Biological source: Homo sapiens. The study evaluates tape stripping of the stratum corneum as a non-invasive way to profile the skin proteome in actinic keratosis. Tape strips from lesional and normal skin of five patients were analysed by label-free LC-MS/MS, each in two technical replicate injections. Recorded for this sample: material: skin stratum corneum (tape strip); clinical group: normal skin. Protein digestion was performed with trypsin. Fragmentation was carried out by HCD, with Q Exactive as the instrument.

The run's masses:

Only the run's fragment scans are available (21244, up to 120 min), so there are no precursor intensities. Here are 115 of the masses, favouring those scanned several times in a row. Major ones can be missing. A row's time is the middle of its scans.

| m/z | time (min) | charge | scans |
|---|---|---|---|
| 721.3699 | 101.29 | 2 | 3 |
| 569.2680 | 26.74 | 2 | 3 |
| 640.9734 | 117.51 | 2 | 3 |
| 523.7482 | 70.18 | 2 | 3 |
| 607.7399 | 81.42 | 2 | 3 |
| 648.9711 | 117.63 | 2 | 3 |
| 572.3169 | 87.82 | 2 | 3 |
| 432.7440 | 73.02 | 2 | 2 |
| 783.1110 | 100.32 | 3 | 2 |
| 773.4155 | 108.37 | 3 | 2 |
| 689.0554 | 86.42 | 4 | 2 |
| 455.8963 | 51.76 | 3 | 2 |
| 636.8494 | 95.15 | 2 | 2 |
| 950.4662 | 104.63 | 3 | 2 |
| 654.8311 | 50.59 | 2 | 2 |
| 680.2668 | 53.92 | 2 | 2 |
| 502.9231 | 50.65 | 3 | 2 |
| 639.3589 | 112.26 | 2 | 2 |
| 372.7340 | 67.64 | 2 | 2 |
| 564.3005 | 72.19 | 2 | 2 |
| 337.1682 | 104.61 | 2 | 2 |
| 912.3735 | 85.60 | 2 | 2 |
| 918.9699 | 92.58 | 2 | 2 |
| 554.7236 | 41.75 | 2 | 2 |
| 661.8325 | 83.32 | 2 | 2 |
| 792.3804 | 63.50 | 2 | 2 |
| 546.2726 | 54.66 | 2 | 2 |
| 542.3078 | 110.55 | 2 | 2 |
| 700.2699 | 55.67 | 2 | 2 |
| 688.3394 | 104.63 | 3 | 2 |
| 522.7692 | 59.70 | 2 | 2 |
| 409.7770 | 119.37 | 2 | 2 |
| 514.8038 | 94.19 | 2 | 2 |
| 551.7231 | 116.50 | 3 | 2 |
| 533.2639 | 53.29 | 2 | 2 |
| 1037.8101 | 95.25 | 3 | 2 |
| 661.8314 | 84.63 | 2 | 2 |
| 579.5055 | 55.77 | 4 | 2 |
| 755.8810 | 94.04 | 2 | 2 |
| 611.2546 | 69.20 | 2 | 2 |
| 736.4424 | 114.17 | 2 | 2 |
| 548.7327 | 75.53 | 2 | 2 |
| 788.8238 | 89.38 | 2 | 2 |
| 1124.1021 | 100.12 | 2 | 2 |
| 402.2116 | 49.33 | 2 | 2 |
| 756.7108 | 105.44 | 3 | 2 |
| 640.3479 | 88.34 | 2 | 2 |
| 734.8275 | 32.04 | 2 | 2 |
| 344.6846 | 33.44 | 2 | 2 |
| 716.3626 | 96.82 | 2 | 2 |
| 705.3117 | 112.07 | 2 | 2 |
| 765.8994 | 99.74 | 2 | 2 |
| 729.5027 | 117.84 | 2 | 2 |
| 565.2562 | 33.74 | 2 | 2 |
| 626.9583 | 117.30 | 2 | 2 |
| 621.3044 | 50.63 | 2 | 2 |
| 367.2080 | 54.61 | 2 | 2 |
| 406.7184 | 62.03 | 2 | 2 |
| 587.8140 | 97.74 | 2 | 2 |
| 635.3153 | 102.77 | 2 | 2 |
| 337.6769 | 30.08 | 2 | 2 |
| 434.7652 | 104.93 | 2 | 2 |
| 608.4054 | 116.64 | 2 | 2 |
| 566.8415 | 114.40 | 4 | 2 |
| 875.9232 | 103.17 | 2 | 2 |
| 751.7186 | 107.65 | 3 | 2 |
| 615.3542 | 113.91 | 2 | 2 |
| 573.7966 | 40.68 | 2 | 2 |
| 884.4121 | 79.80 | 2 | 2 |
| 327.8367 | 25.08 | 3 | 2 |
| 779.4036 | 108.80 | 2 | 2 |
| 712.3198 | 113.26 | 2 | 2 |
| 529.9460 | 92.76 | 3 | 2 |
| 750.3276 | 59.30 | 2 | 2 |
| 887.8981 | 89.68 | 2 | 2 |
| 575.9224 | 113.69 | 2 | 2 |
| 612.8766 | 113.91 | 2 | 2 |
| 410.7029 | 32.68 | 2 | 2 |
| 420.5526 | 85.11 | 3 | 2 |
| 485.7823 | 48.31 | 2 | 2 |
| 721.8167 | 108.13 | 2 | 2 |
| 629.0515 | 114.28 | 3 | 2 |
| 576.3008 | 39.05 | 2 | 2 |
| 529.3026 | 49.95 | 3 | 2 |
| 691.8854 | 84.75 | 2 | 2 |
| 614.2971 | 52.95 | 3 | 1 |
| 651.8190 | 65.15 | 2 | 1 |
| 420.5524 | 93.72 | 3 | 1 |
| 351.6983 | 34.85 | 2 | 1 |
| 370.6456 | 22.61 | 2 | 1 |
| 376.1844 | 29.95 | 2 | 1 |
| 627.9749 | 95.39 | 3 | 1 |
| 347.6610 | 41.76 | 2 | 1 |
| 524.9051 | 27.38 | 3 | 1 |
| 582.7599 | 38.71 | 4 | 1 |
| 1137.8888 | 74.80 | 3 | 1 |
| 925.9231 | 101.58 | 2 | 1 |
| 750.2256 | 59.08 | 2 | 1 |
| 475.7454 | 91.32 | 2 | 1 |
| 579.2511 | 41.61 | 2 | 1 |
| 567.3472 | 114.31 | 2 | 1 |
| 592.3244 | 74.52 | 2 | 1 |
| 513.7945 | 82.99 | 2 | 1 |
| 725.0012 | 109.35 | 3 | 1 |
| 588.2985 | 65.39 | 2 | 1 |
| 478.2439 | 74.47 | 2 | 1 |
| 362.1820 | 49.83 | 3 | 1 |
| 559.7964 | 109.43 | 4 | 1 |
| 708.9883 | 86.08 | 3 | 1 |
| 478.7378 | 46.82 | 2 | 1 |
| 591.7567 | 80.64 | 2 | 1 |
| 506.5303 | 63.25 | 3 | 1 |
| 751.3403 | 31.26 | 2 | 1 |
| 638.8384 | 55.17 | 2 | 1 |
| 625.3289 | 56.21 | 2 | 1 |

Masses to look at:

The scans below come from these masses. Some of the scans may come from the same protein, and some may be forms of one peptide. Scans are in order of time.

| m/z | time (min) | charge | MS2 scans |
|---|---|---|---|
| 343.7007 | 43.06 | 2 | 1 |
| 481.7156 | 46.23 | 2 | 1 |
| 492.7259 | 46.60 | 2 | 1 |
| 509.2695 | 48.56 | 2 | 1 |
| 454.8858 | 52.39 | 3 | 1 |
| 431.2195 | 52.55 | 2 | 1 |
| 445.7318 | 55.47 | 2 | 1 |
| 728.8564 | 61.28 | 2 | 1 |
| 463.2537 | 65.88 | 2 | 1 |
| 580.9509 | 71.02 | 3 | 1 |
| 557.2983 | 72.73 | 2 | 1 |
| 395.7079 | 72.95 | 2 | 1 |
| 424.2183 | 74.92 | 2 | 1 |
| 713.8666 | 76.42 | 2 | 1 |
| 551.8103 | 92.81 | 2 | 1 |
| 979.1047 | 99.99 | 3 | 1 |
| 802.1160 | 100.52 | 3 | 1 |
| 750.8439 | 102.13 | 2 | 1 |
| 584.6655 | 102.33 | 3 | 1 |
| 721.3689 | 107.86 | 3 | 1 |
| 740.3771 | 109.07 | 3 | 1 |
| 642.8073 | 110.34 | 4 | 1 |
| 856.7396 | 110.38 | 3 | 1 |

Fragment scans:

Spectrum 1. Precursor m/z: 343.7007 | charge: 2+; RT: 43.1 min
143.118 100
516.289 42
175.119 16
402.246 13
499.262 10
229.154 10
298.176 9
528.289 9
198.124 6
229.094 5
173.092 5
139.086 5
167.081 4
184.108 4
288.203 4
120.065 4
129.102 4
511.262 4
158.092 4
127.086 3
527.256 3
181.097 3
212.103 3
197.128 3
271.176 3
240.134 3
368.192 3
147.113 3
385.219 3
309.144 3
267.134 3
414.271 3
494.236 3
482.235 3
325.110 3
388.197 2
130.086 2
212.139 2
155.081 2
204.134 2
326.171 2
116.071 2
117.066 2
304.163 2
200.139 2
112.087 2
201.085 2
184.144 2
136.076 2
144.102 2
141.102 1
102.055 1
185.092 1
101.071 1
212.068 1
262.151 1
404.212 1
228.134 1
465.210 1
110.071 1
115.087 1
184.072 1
First choice: (cam)-LGGGGLR
Confidence: 0.70
Protein: RNA-binding protein MEX3A (MEX3A, A1L020), if the peptide is right
Annotated peaks:
m/z 143.12: a1
m/z 516.29: y6
m/z 175.12: y1
m/z 402.25: y4
m/z 499.26: y6-NH3
m/z 229.09: int GGGG
m/z 288.20: y2
m/z 158.09: y1-NH3
m/z 271.18: y2-NH3
m/z 385.22: y4-NH3
m/z 200.14: a2
m/z 112.09: immonium R-NH3
m/z 228.13: b2

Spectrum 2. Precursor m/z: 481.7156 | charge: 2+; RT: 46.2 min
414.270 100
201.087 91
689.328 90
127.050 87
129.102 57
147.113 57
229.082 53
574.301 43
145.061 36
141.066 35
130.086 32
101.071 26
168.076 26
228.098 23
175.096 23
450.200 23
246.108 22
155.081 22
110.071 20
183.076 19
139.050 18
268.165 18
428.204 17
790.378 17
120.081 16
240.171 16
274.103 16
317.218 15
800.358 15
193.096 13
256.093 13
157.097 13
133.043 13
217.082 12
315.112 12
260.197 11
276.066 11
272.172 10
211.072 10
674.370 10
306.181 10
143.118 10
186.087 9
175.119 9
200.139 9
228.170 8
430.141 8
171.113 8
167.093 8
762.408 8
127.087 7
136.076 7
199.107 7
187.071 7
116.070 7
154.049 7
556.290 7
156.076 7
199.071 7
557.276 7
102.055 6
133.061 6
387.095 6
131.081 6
First choice: (cam)-DTDC(cam)PGIK
Confidence: 0.85
Protein: Elafin (PI3, P19957)
Annotated peaks:
m/z 414.27: y4
m/z 689.33: y6
m/z 129.10: y1-H2O
m/z 147.11: y1
m/z 574.30: y5
m/z 145.06: a1
m/z 130.09: y1-NH3
m/z 246.11: a2
m/z 268.17: int PGI
m/z 790.38: y7
m/z 274.10: b2
m/z 317.22: y3
m/z 256.09: b2-H2O
m/z 133.04: immonium C(cam)
m/z 315.11: int C(cam)PG
m/z 260.20: y2
m/z 430.14: int DC(cam)PG
m/z 557.28: y5-NH3

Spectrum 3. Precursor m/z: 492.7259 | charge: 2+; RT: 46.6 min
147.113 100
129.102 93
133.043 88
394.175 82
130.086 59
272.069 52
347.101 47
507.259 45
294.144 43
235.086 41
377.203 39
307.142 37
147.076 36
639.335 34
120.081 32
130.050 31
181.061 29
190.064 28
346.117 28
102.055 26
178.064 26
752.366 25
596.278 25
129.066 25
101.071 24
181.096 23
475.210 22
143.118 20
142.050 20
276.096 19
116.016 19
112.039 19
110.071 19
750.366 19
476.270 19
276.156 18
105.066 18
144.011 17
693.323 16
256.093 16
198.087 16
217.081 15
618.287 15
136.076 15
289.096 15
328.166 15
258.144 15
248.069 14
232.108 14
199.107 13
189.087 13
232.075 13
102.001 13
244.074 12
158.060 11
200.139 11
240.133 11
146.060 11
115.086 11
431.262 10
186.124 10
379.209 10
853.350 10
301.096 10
First choice: (cam)-C(cam)QYVTEK
Confidence: 0.75
Protein: Fructose-bisphosphate aldolase A (ALDOA, P04075) (or a close relative), if the peptide is right
Annotated peaks:
m/z 147.11: y1
m/z 129.10: y1-H2O
m/z 133.04: immonium C(cam)
m/z 130.09: y1-NH3
m/z 377.20: y3
m/z 639.34: y5
m/z 190.06: a1
m/z 346.12: b2
m/z 102.06: immonium E
m/z 101.07: immonium Q
m/z 750.37: y6-NH3
m/z 476.27: y4
m/z 276.16: y2
m/z 136.08: immonium Y
m/z 258.14: y2-H2O

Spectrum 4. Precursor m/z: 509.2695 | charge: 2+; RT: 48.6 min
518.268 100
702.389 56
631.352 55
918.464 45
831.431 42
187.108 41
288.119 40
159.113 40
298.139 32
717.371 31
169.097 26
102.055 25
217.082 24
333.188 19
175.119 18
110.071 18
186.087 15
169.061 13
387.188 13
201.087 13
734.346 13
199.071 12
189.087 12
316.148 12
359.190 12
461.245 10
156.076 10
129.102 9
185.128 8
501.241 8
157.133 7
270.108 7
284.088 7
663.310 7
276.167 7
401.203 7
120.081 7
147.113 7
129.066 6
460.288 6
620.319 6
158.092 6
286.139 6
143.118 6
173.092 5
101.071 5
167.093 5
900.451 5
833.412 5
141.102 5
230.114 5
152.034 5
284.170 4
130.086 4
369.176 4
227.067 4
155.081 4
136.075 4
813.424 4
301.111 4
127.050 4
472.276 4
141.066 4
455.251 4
First choice: VSEALGQGTR
Confidence: 0.99
Protein: Dermokine (DMKN, Q6E0U4)
Annotated peaks:
m/z 518.27: y5
m/z 702.39: y7
m/z 631.35: y6
m/z 918.46: y9
m/z 831.43: y8
m/z 187.11: b2
m/z 288.12: int SEA
m/z 159.11: a2
m/z 298.14: b3-H2O
m/z 169.10: b2-H2O
m/z 102.06: immonium E
m/z 217.08: int SE
m/z 333.19: y3
m/z 175.12: y1
m/z 186.09: int GQ
m/z 387.19: b4
m/z 201.09: int EA
m/z 199.07: int SE-H2O
m/z 189.09: int SE-CO
m/z 316.15: b3
m/z 359.19: a4
m/z 461.25: y4
m/z 185.13: int AL
m/z 501.24: y5-NH3
m/z 157.13: int AL-CO
m/z 270.11: int SEA-H2O
m/z 276.17: y2
m/z 401.20: int SEAL
m/z 158.09: y1-NH3
m/z 173.09: int EA-CO
m/z 101.07: immonium Q
m/z 900.45: y9-H2O
m/z 369.18: b4-H2O
m/z 813.42: y8-H2O

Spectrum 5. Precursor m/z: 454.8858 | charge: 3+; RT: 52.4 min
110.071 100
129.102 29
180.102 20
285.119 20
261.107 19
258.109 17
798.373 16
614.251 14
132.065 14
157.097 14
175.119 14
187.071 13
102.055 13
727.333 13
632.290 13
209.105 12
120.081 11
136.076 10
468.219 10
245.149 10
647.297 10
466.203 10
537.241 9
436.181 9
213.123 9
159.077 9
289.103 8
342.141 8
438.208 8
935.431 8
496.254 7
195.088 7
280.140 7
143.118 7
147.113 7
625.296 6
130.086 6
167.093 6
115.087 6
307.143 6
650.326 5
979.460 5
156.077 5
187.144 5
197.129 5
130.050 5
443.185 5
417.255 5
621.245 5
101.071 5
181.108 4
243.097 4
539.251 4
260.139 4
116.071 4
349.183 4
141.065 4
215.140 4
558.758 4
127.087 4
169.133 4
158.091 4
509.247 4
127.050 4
First choice: VGEAAHALGNTGHE
Confidence: 0.99
Protein: Dermokine (DMKN, Q6E0U4)
Annotated peaks:
m/z 110.07: immonium H
m/z 129.10: a2
m/z 285.12: y2
m/z 258.11: int GEA
m/z 798.37: y8
m/z 614.25: y6
m/z 157.10: b2
m/z 187.07: int GE
m/z 102.06: immonium E
m/z 727.33: y7
m/z 632.29: y13++
m/z 209.11: int AH
m/z 468.22: y9++
m/z 159.08: int TG
m/z 342.14: y3
m/z 935.43: y9
m/z 195.09: int GH
m/z 280.14: int AAH
m/z 167.09: int GH-CO
m/z 130.05: y1-H2O
m/z 443.19: y4
m/z 181.11: int AH-CO
m/z 539.25: y11++
m/z 141.07: int TG-H2O

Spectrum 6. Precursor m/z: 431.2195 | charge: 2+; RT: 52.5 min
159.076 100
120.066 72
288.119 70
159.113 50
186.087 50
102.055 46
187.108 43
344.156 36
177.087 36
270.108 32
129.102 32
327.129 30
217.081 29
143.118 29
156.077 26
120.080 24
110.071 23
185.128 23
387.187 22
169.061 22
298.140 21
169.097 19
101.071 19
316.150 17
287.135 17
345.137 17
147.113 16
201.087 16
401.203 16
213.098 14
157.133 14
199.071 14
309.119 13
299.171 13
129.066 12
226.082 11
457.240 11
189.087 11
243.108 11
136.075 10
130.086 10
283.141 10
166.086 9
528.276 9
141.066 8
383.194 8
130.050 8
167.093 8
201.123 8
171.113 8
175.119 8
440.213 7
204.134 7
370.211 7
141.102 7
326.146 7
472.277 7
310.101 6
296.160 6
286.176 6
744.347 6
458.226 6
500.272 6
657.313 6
Relative to scan 4, this peptide measures about 156.10 Da lighter. Recurring here: scan 4's b2, b3 and b4. Moved by the same mass: that scan's y2 to 120.07 (y1 here), y3 to 177.09 (y2 here).
First choice: VSEALGQGT
Confidence: 0.99
Protein: Dermokine (DMKN, Q6E0U4)
Annotated peaks:
m/z 159.08: y2-H2O
m/z 120.07: y1
m/z 288.12: y3-NH3
m/z 159.11: a2
m/z 186.09: int GQ
m/z 102.06: y1-H2O
m/z 187.11: b2
m/z 344.16: y4-H2O
m/z 177.09: y2
m/z 217.08: int SE
m/z 143.12: int LG-CO
m/z 185.13: int AL
m/z 387.19: b4
m/z 298.14: b3-H2O
m/z 169.10: b2-H2O
m/z 101.07: immonium Q
m/z 316.15: b3
m/z 287.14: y3-H2O
m/z 345.14: y4-NH3
m/z 201.09: int EA
m/z 401.20: int SEAL
m/z 157.13: int AL-CO
m/z 199.07: int SE-H2O
m/z 299.17: int LGQ
m/z 457.24: y5-H2O
m/z 189.09: int SE-CO
m/z 243.11: int GQG
m/z 528.28: y6-H2O
m/z 171.11: int LG
m/z 370.21: int ALGQ
m/z 472.28: a5
m/z 744.35: y8-H2O
m/z 458.23: y5-NH3
m/z 500.27: b5
m/z 657.31: y7-H2O

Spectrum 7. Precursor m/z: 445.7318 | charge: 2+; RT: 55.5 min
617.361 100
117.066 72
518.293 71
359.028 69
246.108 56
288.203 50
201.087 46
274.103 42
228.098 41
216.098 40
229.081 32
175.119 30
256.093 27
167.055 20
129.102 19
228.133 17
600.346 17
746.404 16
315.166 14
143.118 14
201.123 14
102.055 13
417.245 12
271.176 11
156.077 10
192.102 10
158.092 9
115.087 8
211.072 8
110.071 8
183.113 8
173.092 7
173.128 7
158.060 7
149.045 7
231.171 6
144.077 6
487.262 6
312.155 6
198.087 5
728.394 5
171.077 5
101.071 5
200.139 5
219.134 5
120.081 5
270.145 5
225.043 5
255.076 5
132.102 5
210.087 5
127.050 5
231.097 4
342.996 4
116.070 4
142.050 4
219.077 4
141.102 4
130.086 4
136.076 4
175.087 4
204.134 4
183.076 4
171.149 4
First choice: (cam)-SEVTELR
Confidence: 0.85
Protein: Keratin, type I cytoskeletal 16 (KRT16, P08779) (or a close relative)
Annotated peaks:
m/z 617.36: y5
m/z 117.07: a1
m/z 518.29: y4
m/z 246.11: a2
m/z 288.20: y2
m/z 274.10: b2
m/z 175.12: y1
m/z 256.09: b2-H2O
m/z 746.40: y6
m/z 201.12: int VT
m/z 102.06: immonium E
m/z 417.25: y3
m/z 271.18: y2-NH3
m/z 158.09: y1-NH3
m/z 183.11: int VT-H2O
m/z 173.13: int VT-CO
m/z 728.39: y6-H2O
m/z 231.10: int TE

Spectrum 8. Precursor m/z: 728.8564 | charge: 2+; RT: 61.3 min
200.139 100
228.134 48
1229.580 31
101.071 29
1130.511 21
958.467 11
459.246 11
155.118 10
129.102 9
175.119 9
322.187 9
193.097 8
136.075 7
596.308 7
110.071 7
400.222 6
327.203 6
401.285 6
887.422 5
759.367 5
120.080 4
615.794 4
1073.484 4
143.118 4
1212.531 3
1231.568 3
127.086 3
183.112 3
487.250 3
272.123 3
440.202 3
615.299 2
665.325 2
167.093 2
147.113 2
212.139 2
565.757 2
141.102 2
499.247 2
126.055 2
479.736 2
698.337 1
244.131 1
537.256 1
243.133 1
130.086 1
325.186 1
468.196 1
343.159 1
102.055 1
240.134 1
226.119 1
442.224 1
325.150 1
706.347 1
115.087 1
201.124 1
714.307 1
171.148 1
First choice: (cam)-AVVGDAQYHHFR
Confidence: 0.70
Protein: Galectin-7 (LGALS7, P47929), if the peptide is right
Annotated peaks:
m/z 200.14: a2
m/z 228.13: b2
m/z 1229.58: y10
m/z 101.07: a1
m/z 1130.51: y9
m/z 958.47: y7
m/z 459.25: y3
m/z 175.12: y1
m/z 322.19: y2
m/z 136.08: immonium Y
m/z 596.31: y4
m/z 110.07: immonium H
m/z 327.20: b3
m/z 887.42: y6
m/z 759.37: y5
m/z 120.08: immonium F
m/z 1073.48: y8
m/z 272.12: int VGD
m/z 615.30: y10++
m/z 565.76: y9++
m/z 499.25: b5
m/z 479.74: y7++
m/z 698.34: b7
m/z 537.26: y8++
m/z 343.16: int VGDA
m/z 442.22: y3-NH3

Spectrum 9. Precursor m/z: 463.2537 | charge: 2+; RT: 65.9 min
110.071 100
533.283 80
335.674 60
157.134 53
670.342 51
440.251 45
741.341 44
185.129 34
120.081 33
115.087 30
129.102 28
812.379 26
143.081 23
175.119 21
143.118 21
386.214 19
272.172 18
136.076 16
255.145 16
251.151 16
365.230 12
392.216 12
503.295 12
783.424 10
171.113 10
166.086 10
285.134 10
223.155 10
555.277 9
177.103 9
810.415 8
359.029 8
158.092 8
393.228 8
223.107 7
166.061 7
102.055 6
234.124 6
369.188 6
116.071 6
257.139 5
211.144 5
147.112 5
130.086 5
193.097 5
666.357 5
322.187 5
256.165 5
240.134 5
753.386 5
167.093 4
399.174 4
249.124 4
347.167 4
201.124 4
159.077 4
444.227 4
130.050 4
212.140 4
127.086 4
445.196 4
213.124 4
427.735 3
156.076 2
First choice: AALHFNPR
Confidence: 0.99
Protein: Galectin-7 (LGALS7, P47929)
Annotated peaks:
m/z 110.07: immonium H
m/z 533.28: y4
m/z 335.67: y5++
m/z 157.13: int AL-CO
m/z 670.34: y5
m/z 185.13: int AL
m/z 120.08: immonium F
m/z 115.09: a2
m/z 143.08: b2
m/z 175.12: y1
m/z 386.21: y3
m/z 272.17: y2
m/z 255.15: y2-NH3
m/z 251.15: int LH
m/z 365.23: a4
m/z 392.22: y6++
m/z 783.42: y6
m/z 285.13: int HF
m/z 223.16: int LH-CO
m/z 158.09: y1-NH3
m/z 393.23: b4
m/z 369.19: y3-NH3
m/z 257.14: int HF-CO
m/z 322.19: int ALH
m/z 256.17: b3
m/z 399.17: int HFN
m/z 427.74: y7++

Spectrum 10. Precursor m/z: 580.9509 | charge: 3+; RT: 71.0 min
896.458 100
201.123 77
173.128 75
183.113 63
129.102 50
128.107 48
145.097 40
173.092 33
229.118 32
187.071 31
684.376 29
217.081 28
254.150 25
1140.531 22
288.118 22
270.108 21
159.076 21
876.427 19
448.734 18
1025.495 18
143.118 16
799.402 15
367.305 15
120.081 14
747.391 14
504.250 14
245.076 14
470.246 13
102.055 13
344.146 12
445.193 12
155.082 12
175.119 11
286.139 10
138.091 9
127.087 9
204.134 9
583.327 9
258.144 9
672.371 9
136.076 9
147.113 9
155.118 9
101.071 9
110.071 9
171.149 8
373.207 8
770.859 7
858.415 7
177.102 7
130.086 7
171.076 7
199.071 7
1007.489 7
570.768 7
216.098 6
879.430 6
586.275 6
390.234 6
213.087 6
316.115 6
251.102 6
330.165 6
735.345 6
First choice: VTATDLDEPDTLH(cam)TR
Confidence: 0.75
Protein: Desmocollin-1 (DSC1, Q08554), if the peptide is right
Annotated peaks:
m/z 896.46: y7
m/z 201.12: b2
m/z 173.13: a2
m/z 183.11: b2-H2O
m/z 145.10: int TA-CO
m/z 173.09: int TA
m/z 229.12: int DL
m/z 684.38: y5
m/z 217.08: int TD
m/z 254.15: b3-H2O
m/z 1140.53: y9
m/z 288.12: int ATD
m/z 270.11: int ATD-H2O
m/z 448.73: y7++
m/z 1025.50: y8
m/z 799.40: y6
m/z 504.25: y8-H2O++
m/z 245.08: int DE
m/z 470.25: y3
m/z 102.06: immonium E
m/z 344.15: int DLD
m/z 445.19: int TDLD
m/z 155.08: int TA-H2O
m/z 175.12: y1
m/z 583.33: y4
m/z 110.07: immonium H
m/z 373.21: b4
m/z 770.86: y13++
m/z 199.07: int TD-H2O
m/z 1007.49: y8-H2O
m/z 570.77: y9++
m/z 879.43: y7-NH3
m/z 213.09: int PD
m/z 330.17: int TDL
m/z 735.35: y12++

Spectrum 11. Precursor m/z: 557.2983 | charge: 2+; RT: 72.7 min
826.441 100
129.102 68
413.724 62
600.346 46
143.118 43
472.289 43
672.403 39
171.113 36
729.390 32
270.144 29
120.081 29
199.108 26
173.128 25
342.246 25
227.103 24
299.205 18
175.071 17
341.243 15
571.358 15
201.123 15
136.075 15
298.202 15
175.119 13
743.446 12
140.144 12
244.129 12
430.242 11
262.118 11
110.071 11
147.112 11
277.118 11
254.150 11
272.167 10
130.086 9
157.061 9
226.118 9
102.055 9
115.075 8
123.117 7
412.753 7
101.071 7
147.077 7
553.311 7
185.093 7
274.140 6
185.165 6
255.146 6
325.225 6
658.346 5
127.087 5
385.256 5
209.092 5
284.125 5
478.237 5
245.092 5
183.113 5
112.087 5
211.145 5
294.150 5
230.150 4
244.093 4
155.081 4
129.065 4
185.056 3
First choice: SSLPEGIRPGT
Confidence: 0.99
Protein: Galectin-7 (LGALS7, P47929)
Annotated peaks:
m/z 826.44: y8
m/z 413.72: y8++
m/z 600.35: y6
m/z 729.39: y7
m/z 270.14: b3-H2O
m/z 175.07: b2
m/z 430.24: y4
m/z 272.17: y5++
m/z 157.06: b2-H2O
m/z 102.06: y1-H2O
m/z 147.08: a2
m/z 553.31: int PEGIR
m/z 274.14: y3
m/z 284.13: int PEG
m/z 112.09: immonium R-NH3

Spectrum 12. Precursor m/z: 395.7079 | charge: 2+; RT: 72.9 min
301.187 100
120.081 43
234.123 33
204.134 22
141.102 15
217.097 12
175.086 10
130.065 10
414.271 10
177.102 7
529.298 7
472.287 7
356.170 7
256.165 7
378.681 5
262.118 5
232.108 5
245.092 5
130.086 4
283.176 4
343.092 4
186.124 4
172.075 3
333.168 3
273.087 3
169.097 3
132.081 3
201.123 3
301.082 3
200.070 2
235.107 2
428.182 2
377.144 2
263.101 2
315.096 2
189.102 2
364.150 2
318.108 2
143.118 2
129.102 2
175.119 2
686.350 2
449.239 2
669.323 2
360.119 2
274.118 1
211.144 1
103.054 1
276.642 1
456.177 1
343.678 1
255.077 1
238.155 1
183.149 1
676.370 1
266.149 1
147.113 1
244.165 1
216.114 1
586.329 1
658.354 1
First choice: NFDIGPK
Confidence: 0.99
Protein: Collagen alpha-1(XXI) chain (COL21A1, Q96P44)
Annotated peaks:
m/z 301.19: y3
m/z 120.08: immonium F
m/z 234.12: a2
m/z 414.27: y4
m/z 529.30: y5
m/z 262.12: b2
m/z 245.09: b2-NH3
m/z 130.09: y1-NH3
m/z 283.18: y3-H2O
m/z 235.11: int FD-CO
m/z 377.14: b3
m/z 263.10: int FD
m/z 129.10: y1-H2O
m/z 360.12: b3-NH3
m/z 676.37: y6
m/z 147.11: y1
m/z 244.17: y2
m/z 658.35: y6-H2O

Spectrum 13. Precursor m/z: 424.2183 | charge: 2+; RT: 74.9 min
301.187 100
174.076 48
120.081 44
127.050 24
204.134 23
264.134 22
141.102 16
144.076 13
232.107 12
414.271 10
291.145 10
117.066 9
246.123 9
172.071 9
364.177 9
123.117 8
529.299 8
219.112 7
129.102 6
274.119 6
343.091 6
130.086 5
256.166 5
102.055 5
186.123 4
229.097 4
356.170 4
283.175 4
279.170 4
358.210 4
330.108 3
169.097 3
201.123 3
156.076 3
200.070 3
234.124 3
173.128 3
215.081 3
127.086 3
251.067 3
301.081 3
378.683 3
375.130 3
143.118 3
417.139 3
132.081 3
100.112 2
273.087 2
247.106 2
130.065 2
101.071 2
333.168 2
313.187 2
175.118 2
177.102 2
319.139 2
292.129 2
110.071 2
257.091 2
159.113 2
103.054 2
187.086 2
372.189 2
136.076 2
Against scan 12, this peptide measures about 57.02 Da heavier. Shared peaks include scan 12's y3, y4 and y5. Moved by the same mass: that scan's b2 to 319.14.
First choice: (cam)-NFDIGPK
Confidence: 0.70
Other contenders: (cam)-NFDIPGK - 0.15
The order of two neighbouring residues is in doubt.
Protein: Collagen alpha-1(XXI) chain (COL21A1, Q96P44), if the peptide is right
Annotated peaks (first sequence):
m/z 301.19: y3
m/z 120.08: immonium F
m/z 144.08: a1
m/z 414.27: y4
m/z 291.15: a2
m/z 172.07: b1
m/z 529.30: y5
m/z 129.10: y1-H2O
m/z 130.09: y1-NH3
m/z 283.18: y3-H2O
m/z 417.14: b3-NH3
m/z 319.14: b2

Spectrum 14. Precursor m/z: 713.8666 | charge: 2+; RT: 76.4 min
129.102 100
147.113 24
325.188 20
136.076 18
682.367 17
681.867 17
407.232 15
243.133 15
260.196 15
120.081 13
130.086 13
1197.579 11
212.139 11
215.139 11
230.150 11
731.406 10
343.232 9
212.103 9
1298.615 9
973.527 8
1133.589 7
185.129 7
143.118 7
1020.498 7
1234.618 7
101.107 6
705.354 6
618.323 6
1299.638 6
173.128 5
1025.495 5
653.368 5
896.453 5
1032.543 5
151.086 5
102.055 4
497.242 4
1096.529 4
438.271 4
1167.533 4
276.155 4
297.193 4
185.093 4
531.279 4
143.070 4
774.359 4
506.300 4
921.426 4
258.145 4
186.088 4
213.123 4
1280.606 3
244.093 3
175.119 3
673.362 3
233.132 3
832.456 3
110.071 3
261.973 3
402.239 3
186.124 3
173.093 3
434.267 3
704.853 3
First choice: KTYSKM(diox)NNPAIK
Confidence: 0.25
Protein: Insulin-degrading enzyme (IDE, P14735), if the peptide is right
Annotated peaks:
m/z 129.10: y1-H2O
m/z 147.11: y1
m/z 136.08: immonium Y
m/z 260.20: y2
m/z 130.09: y1-NH3
m/z 1197.58: y10
m/z 212.14: b2-H2O
m/z 230.15: b2
m/z 1298.62: y11
m/z 101.11: a1
m/z 705.35: precursor-NH3++
m/z 1096.53: b9
m/z 1167.53: b10
m/z 213.12: b2-NH3
m/z 1280.61: b11
m/z 704.85: precursor-H2O++

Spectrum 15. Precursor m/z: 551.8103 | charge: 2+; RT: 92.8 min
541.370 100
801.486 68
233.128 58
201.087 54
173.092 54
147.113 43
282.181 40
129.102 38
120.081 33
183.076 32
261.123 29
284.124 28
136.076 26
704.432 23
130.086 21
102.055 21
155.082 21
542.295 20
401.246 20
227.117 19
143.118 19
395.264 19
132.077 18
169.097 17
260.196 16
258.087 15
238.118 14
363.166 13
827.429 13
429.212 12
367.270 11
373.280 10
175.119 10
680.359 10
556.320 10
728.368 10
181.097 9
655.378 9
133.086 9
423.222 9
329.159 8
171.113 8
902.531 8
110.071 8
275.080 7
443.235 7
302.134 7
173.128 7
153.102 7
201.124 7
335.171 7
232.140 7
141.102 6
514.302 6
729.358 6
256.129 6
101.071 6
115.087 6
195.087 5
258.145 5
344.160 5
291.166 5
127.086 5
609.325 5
First choice: EATPYPALIK
Confidence: 0.99
Protein: Insulin-degrading enzyme (IDE, P14735)
Annotated peaks:
m/z 541.37: y5
m/z 801.49: y7
m/z 233.13: int PY-CO
m/z 201.09: b2
m/z 173.09: a2
m/z 147.11: y1
m/z 282.18: int PAL
m/z 129.10: y1-H2O
m/z 183.08: b2-H2O
m/z 261.12: int PY
m/z 284.12: b3-H2O
m/z 136.08: immonium Y
m/z 704.43: y6
m/z 130.09: y1-NH3
m/z 102.06: a1
m/z 542.30: int PYPAL
m/z 401.25: y7++
m/z 395.26: int PALI
m/z 169.10: int PA
m/z 260.20: y2
m/z 429.21: int PYPA
m/z 373.28: y3
m/z 655.38: int PYPALI
m/z 902.53: y8
m/z 302.13: b3
m/z 141.10: int PA-CO

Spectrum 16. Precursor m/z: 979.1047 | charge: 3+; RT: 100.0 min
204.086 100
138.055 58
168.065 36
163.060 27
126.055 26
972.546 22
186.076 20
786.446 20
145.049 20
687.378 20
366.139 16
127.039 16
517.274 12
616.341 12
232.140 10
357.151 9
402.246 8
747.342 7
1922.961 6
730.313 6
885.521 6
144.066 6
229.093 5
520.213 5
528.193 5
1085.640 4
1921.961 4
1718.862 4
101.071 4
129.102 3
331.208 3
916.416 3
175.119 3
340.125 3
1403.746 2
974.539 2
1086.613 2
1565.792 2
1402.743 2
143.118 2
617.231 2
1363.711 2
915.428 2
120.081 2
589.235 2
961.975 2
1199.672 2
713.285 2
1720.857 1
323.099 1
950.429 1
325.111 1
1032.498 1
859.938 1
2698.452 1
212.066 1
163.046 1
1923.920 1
First choice: NNQYN(HexNAc2Hex5)ISVVAVDAVGR
Confidence: 0.90
Protein: Desmocollin-1 (DSC1, Q08554)
Annotated peaks:
m/z 204.09: ox HexNAc
m/z 138.06: ox HexNAc fragment
m/z 168.07: ox HexNAc-2H2O
m/z 972.55: y10
m/z 186.08: ox HexNAc-H2O
m/z 786.45: y8
m/z 687.38: y7
m/z 366.14: ox HexHexNAc
m/z 517.27: y5
m/z 616.34: y6
m/z 232.14: y2
m/z 357.15: b3
m/z 402.25: y4
m/z 747.34: b6
m/z 1922.96: Y1 iso1
m/z 730.31: b6-NH3
m/z 885.52: y9
m/z 144.07: ox HexNAc fragment
m/z 229.09: b2
m/z 520.21: b4
m/z 528.19: ox Hex2HexNAc
m/z 1085.64: y11
m/z 1921.96: Y1
m/z 101.07: immonium Q
m/z 331.21: y3
m/z 916.42: b8-NH3
m/z 175.12: y1
m/z 340.13: b3-NH3
m/z 617.23: b5-NH3
m/z 915.43: b8-H2O
m/z 1199.67: y12
m/z 859.94: Y0++
m/z 212.07: b2-NH3

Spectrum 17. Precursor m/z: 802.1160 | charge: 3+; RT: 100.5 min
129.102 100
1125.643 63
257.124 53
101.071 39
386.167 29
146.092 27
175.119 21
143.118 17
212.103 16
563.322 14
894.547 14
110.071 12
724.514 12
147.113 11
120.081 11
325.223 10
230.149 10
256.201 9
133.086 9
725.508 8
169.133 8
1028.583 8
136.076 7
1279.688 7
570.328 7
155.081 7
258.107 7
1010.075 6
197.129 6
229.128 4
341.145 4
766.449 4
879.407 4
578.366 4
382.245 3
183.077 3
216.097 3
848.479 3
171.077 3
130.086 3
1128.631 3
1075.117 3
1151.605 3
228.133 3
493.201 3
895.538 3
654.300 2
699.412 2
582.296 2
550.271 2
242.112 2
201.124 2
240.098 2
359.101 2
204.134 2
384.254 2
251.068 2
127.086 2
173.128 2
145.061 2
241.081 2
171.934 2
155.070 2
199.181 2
First choice: (cam)-AQEPVKGPVSTKPGSC(cam)PIILIR
Confidence: 0.30
Protein: Elafin (PI3, P19957), if the peptide is right
Annotated peaks:
m/z 1125.64: y10
m/z 257.12: b2
m/z 101.07: a1
m/z 386.17: b3
m/z 175.12: y1
m/z 563.32: y10++
m/z 724.51: y6
m/z 325.22: int PVK
m/z 230.15: int TK
m/z 169.13: int PV-CO
m/z 1028.58: y9
m/z 1279.69: b12
m/z 155.08: int GP
m/z 258.11: int QE
m/z 1010.08: y19++
m/z 197.13: int PV
m/z 229.13: a2
m/z 578.37: int PVKGPV
m/z 382.25: int PVKG
m/z 1151.61: b11
m/z 582.30: b5
m/z 242.11: int PGS
m/z 240.10: b2-NH3
m/z 384.25: y3-NH3
m/z 127.09: int GP-CO
m/z 145.06: int GS

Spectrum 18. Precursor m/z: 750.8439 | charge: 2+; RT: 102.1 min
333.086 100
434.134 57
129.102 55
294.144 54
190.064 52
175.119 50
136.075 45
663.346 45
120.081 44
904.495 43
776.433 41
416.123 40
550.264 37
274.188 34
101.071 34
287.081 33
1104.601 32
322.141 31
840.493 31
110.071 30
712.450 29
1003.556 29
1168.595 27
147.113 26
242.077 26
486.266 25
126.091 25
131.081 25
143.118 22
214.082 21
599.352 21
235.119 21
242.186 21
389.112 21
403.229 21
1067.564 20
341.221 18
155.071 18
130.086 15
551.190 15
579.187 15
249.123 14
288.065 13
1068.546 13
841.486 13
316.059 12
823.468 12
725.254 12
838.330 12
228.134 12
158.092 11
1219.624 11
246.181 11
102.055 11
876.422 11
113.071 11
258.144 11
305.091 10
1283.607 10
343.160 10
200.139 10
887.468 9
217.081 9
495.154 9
First choice: (cam)-C(cam)DTYQLIM(ox)EVR
Confidence: 0.75
Protein: Desmocollin-1 (DSC1, Q08554), if the peptide is right
Annotated peaks:
m/z 333.09: b2
m/z 434.13: b3
m/z 190.06: a1
m/z 175.12: y1
m/z 136.08: immonium Y
m/z 663.35: y5
m/z 904.50: y7
m/z 776.43: y6
m/z 416.12: b3-H2O
m/z 550.26: y4
m/z 274.19: y2
m/z 101.07: immonium Q
m/z 1104.60: y9-CH4SO
m/z 840.49: y7-CH4SO
m/z 1003.56: y8-CH4SO
m/z 1168.60: y9
m/z 486.27: y4-CH4SO
m/z 599.35: y5-CH4SO
m/z 403.23: y3
m/z 1067.56: y8
m/z 579.19: b4-H2O
m/z 725.25: b5
m/z 838.33: b6
m/z 158.09: y1-NH3
m/z 1219.62: y10-CH4SO
m/z 102.06: immonium E
m/z 305.09: a2
m/z 887.47: y7-NH3
m/z 217.08: int DT

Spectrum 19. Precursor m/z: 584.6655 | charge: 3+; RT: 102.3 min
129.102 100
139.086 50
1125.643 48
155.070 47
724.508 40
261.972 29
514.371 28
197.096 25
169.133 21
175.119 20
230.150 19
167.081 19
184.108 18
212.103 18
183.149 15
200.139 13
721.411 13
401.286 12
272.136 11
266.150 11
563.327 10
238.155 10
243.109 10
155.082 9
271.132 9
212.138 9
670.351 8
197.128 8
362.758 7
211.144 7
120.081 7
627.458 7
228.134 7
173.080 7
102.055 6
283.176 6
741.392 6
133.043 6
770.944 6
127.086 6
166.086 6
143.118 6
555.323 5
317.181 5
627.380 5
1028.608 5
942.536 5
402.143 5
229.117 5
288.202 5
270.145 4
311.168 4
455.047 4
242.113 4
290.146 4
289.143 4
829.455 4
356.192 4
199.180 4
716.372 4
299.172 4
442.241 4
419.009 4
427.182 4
First choice: (cam)-GPVSTKPGSC(cam)PIILIR
Confidence: 0.70
Protein: Elafin (PI3, P19957), if the peptide is right
Annotated peaks:
m/z 1125.64: y10
m/z 724.51: y6
m/z 514.37: y4
m/z 175.12: y1
m/z 184.11: a2
m/z 212.10: b2
m/z 721.41: y13++
m/z 401.29: y3
m/z 563.33: y10++
m/z 362.76: y6++
m/z 627.46: y5
m/z 283.18: a3
m/z 133.04: immonium C(cam)
m/z 770.94: y14++
m/z 317.18: int STK
m/z 627.38: y11++
m/z 402.14: int PGSC(cam)
m/z 288.20: y2
m/z 311.17: b3
m/z 242.11: int PGS
m/z 299.17: int STK-H2O

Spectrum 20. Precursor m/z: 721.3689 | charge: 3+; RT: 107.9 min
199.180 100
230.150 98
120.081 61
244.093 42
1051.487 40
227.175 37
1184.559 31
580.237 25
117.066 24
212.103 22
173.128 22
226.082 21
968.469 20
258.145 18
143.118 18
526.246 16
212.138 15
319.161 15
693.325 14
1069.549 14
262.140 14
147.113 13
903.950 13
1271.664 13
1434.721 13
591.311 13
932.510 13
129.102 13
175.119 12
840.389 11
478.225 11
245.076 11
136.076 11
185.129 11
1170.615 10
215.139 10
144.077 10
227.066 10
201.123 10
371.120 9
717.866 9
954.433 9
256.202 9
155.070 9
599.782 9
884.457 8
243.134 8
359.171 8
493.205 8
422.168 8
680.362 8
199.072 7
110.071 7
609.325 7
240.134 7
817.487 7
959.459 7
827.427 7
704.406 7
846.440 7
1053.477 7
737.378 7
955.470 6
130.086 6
First choice: ILEDGSIYTTHDLILSSER
Confidence: 0.99
Protein: Desmocollin-1 (DSC1, Q08554)
Annotated peaks:
m/z 199.18: a2
m/z 227.18: b2
m/z 968.47: y17++
m/z 258.15: int GSI
m/z 1069.55: y9
m/z 903.95: y16++
m/z 1271.66: y11
m/z 1434.72: y12
m/z 591.31: y5
m/z 932.51: y8
m/z 175.12: y1
m/z 478.23: y4
m/z 136.08: immonium Y
m/z 1170.62: y10
m/z 717.87: y12++
m/z 110.07: immonium H
m/z 240.13: int GSI-H2O
m/z 817.49: y7
m/z 959.46: y17-H2O++
m/z 704.41: y6
m/z 846.44: y15++

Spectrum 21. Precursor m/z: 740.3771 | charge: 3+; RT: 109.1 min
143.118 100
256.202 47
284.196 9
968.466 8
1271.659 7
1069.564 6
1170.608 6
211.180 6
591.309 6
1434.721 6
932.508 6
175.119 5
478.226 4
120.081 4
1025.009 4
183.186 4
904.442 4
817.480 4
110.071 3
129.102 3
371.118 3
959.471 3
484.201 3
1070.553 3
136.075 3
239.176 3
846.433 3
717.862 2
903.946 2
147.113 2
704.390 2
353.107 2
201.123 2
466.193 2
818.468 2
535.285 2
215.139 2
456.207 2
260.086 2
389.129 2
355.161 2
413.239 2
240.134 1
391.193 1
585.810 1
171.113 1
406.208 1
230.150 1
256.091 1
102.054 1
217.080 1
Against scan 20, the neutral mass is about 57.02 Da heavier. The peaks in common include scan 20's y9, y10, y11, y12, y12++, y15++, y16++ and y17++. Shifted by that mass: that scan's b2 to 284.20.
First choice: (cam)-ILEDGSIYTTHDLILSSER
Confidence: 0.85
Protein: Desmocollin-1 (DSC1, Q08554)
Annotated peaks:
m/z 143.12: a1
m/z 256.20: a2
m/z 284.20: b2
m/z 968.47: y17++
m/z 1271.66: y11
m/z 1069.56: y9
m/z 1170.61: y10
m/z 591.31: y5
m/z 1434.72: y12
m/z 932.51: y8
m/z 175.12: y1
m/z 478.23: y4
m/z 1025.01: y18++
m/z 904.44: y16++ iso1
m/z 817.48: y7
m/z 110.07: immonium H
m/z 959.47: y17-H2O++
m/z 136.08: immonium Y
m/z 846.43: y15++
m/z 717.86: y12++
m/z 903.95: y16++
m/z 704.39: y6
m/z 201.12: int SI
m/z 535.29: y9++
m/z 260.09: int DGS
m/z 389.13: int EDGS
m/z 413.24: b3
m/z 391.19: y3
m/z 585.81: y10++
m/z 171.11: b1
m/z 102.05: immonium E
m/z 217.08: int SE

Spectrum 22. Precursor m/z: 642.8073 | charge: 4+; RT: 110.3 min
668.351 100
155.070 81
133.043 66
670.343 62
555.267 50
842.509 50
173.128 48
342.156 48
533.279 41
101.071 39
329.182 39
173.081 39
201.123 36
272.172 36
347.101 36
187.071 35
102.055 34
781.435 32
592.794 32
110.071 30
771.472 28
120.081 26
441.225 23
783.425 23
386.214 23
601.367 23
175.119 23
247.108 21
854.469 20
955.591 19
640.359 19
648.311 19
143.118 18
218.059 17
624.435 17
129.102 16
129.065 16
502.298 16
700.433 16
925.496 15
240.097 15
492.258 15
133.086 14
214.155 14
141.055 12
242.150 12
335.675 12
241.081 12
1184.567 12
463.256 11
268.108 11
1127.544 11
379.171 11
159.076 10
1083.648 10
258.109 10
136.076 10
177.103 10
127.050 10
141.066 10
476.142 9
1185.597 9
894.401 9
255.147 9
Relative to scan 9, this peptide measures about 1642.71 Da heavier. The peaks in common include scan 9's y1, y2, y3, y4, y5, y5++ and y6.
First choice: (cam)-FHVNLLC(cam)GEEQGSDAALHFNPR
Confidence: 0.70
Other contenders: FH(cam)VNLLC(cam)GEEQGSDAALHFNPR - 0.05
The site of the modification is ambiguous.
Protein: Galectin-7 (LGALS7, P47929), if the peptide is right
Annotated peaks (first sequence):
m/z 668.35: b5
m/z 133.04: immonium C(cam)
m/z 670.34: y5
m/z 555.27: b4
m/z 342.16: b2
m/z 533.28: y4
m/z 101.07: immonium Q
m/z 272.17: y2
m/z 347.10: int C(cam)GE
m/z 187.07: int GE
m/z 102.06: immonium E
m/z 781.44: b6
m/z 592.79: y11++
m/z 110.07: immonium H
m/z 120.08: immonium F
m/z 441.23: b3
m/z 783.43: y6
m/z 386.21: y3
m/z 175.12: y1
m/z 854.47: y7
m/z 640.36: a5
m/z 648.31: y12-NH3++
m/z 218.06: int C(cam)G
m/z 925.50: y8
m/z 240.10: int EQ-H2O
m/z 335.68: y5++
m/z 463.26: y8++
m/z 159.08: int GE-CO
m/z 258.11: int EQ
m/z 177.10: a1
m/z 476.14: int C(cam)GEE
m/z 255.15: y2-NH3

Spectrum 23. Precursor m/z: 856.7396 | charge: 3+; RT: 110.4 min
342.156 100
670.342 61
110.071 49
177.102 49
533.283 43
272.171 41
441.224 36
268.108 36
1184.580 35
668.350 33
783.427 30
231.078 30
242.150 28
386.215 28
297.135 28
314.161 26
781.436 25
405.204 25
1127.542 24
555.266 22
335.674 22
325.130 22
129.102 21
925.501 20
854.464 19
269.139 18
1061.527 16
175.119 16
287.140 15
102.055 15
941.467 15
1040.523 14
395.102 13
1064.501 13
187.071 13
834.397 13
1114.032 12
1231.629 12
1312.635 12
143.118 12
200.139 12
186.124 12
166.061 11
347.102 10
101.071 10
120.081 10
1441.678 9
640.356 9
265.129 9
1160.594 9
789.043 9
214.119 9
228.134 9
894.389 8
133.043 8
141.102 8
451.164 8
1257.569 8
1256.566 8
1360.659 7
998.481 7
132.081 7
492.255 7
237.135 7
Compared with scan 9, this peptide measures about 1642.70 Da heavier. Shared peaks include scan 9's y1, y2, y3, y4, y5, y5++ and y6.
First choice: (cam)-FHVNLLC(cam)GEEQGSDAALHFNPR
Confidence: 0.60
Other contenders: FH(cam)VNLLC(cam)GEEQGSDAALHFNPR - 0.10
The site of the modification is ambiguous.
Protein: Galectin-7 (LGALS7, P47929), if the peptide is right
Annotated peaks (first sequence):
m/z 342.16: b2
m/z 670.34: y5
m/z 110.07: immonium H
m/z 177.10: a1
m/z 533.28: y4
m/z 272.17: y2
m/z 441.22: b3
m/z 1184.58: y11
m/z 668.35: b5
m/z 783.43: y6
m/z 386.22: y3
m/z 314.16: a2
m/z 781.44: b6
m/z 555.27: b4
m/z 335.67: y5++
m/z 925.50: y8
m/z 854.46: y7
m/z 175.12: y1
m/z 102.06: immonium E
m/z 941.47: b7
m/z 1040.52: y9
m/z 1064.50: y19++
m/z 187.07: int GE
m/z 1114.03: y20++
m/z 1312.64: y12
m/z 200.14: int NL-CO
m/z 186.12: int VN-CO
m/z 347.10: int C(cam)GE
m/z 101.07: immonium Q
m/z 120.08: immonium F
m/z 640.36: a5
m/z 214.12: int VN
m/z 228.13: int NL
m/z 894.39: y16++
m/z 133.04: immonium C(cam)
m/z 1257.57: b10 iso1
m/z 1256.57: b10
m/z 998.48: b8
m/z 237.14: int HV

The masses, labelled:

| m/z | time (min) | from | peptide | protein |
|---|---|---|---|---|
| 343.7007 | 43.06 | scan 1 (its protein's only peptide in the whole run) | (cam)-LGGGGLR (uncertain) | MEX3A, if the peptide is right (rests on one peptide) |
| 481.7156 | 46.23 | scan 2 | (cam)-DTDC(cam)PGIK | PI3 |
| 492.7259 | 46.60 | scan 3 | (cam)-C(cam)QYVTEK (uncertain) | ALDOA (or a close relative), if the peptide is right |
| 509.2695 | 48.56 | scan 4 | VSEALGQGTR | DMKN |
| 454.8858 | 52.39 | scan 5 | VGEAAHALGNTGHE | DMKN |
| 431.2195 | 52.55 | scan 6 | VSEALGQGT | DMKN |
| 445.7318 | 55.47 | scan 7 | (cam)-SEVTELR | KRT16 (or a close relative) |
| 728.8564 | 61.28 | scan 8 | (cam)-AVVGDAQYHHFR (uncertain) | LGALS7, if the peptide is right |
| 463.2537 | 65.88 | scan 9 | AALHFNPR | LGALS7 |
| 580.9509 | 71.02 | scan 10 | VTATDLDEPDTLH(cam)TR (uncertain) | DSC1, if the peptide is right |
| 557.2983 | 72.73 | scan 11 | SSLPEGIRPGT | LGALS7 |
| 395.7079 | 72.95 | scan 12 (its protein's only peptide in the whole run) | NFDIGPK | COL21A1 (rests on one peptide) |
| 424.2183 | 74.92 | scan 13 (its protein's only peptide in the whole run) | (cam)-NFDIGPK (uncertain) | COL21A1, if the peptide is right (rests on one peptide) |
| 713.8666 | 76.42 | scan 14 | KTYSKM(diox)NNPAIK (only a guess) | IDE, if the peptide is right |
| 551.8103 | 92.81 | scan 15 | EATPYPALIK | IDE |
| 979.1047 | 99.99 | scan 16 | NNQYN(HexNAc2Hex5)ISVVAVDAVGR | DSC1 |
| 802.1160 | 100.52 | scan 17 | (cam)-AQEPVKGPVSTKPGSC(cam)PIILIR (only a guess) | PI3, if the peptide is right |
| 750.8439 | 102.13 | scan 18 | (cam)-C(cam)DTYQLIM(ox)EVR (uncertain) | DSC1, if the peptide is right |
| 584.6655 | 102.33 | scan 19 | (cam)-GPVSTKPGSC(cam)PIILIR (uncertain) | PI3, if the peptide is right |
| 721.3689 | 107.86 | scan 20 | ILEDGSIYTTHDLILSSER | DSC1 |
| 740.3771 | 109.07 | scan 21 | (cam)-ILEDGSIYTTHDLILSSER | DSC1 |
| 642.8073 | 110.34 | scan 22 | (cam)-FHVNLLC(cam)GEEQGSDAALHFNPR (uncertain) | LGALS7, if the peptide is right |
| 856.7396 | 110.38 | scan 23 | (cam)-FHVNLLC(cam)GEEQGSDAALHFNPR (uncertain) | LGALS7, if the peptide is right |

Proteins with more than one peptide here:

- Scans 4, 5 and 6: 3 peptides of Dermokine (DMKN, Q6E0U4). These scans cover residues 67-76 and 99-112 of its 476 residues.
- Scans 9 and 11: 2 peptides of Galectin-7 (LGALS7, P47929). These scans cover residues 8-18 and 47-54 of its 136 residues. Scans 8, 22 and 23 may belong here too.
- Scans 16, 20 and 21: 2 peptides of Desmocollin-1 (DSC1, Q08554). These scans cover residues 71-89 and 542-557 of its 894 residues. Scans 10 and 18 may belong here too.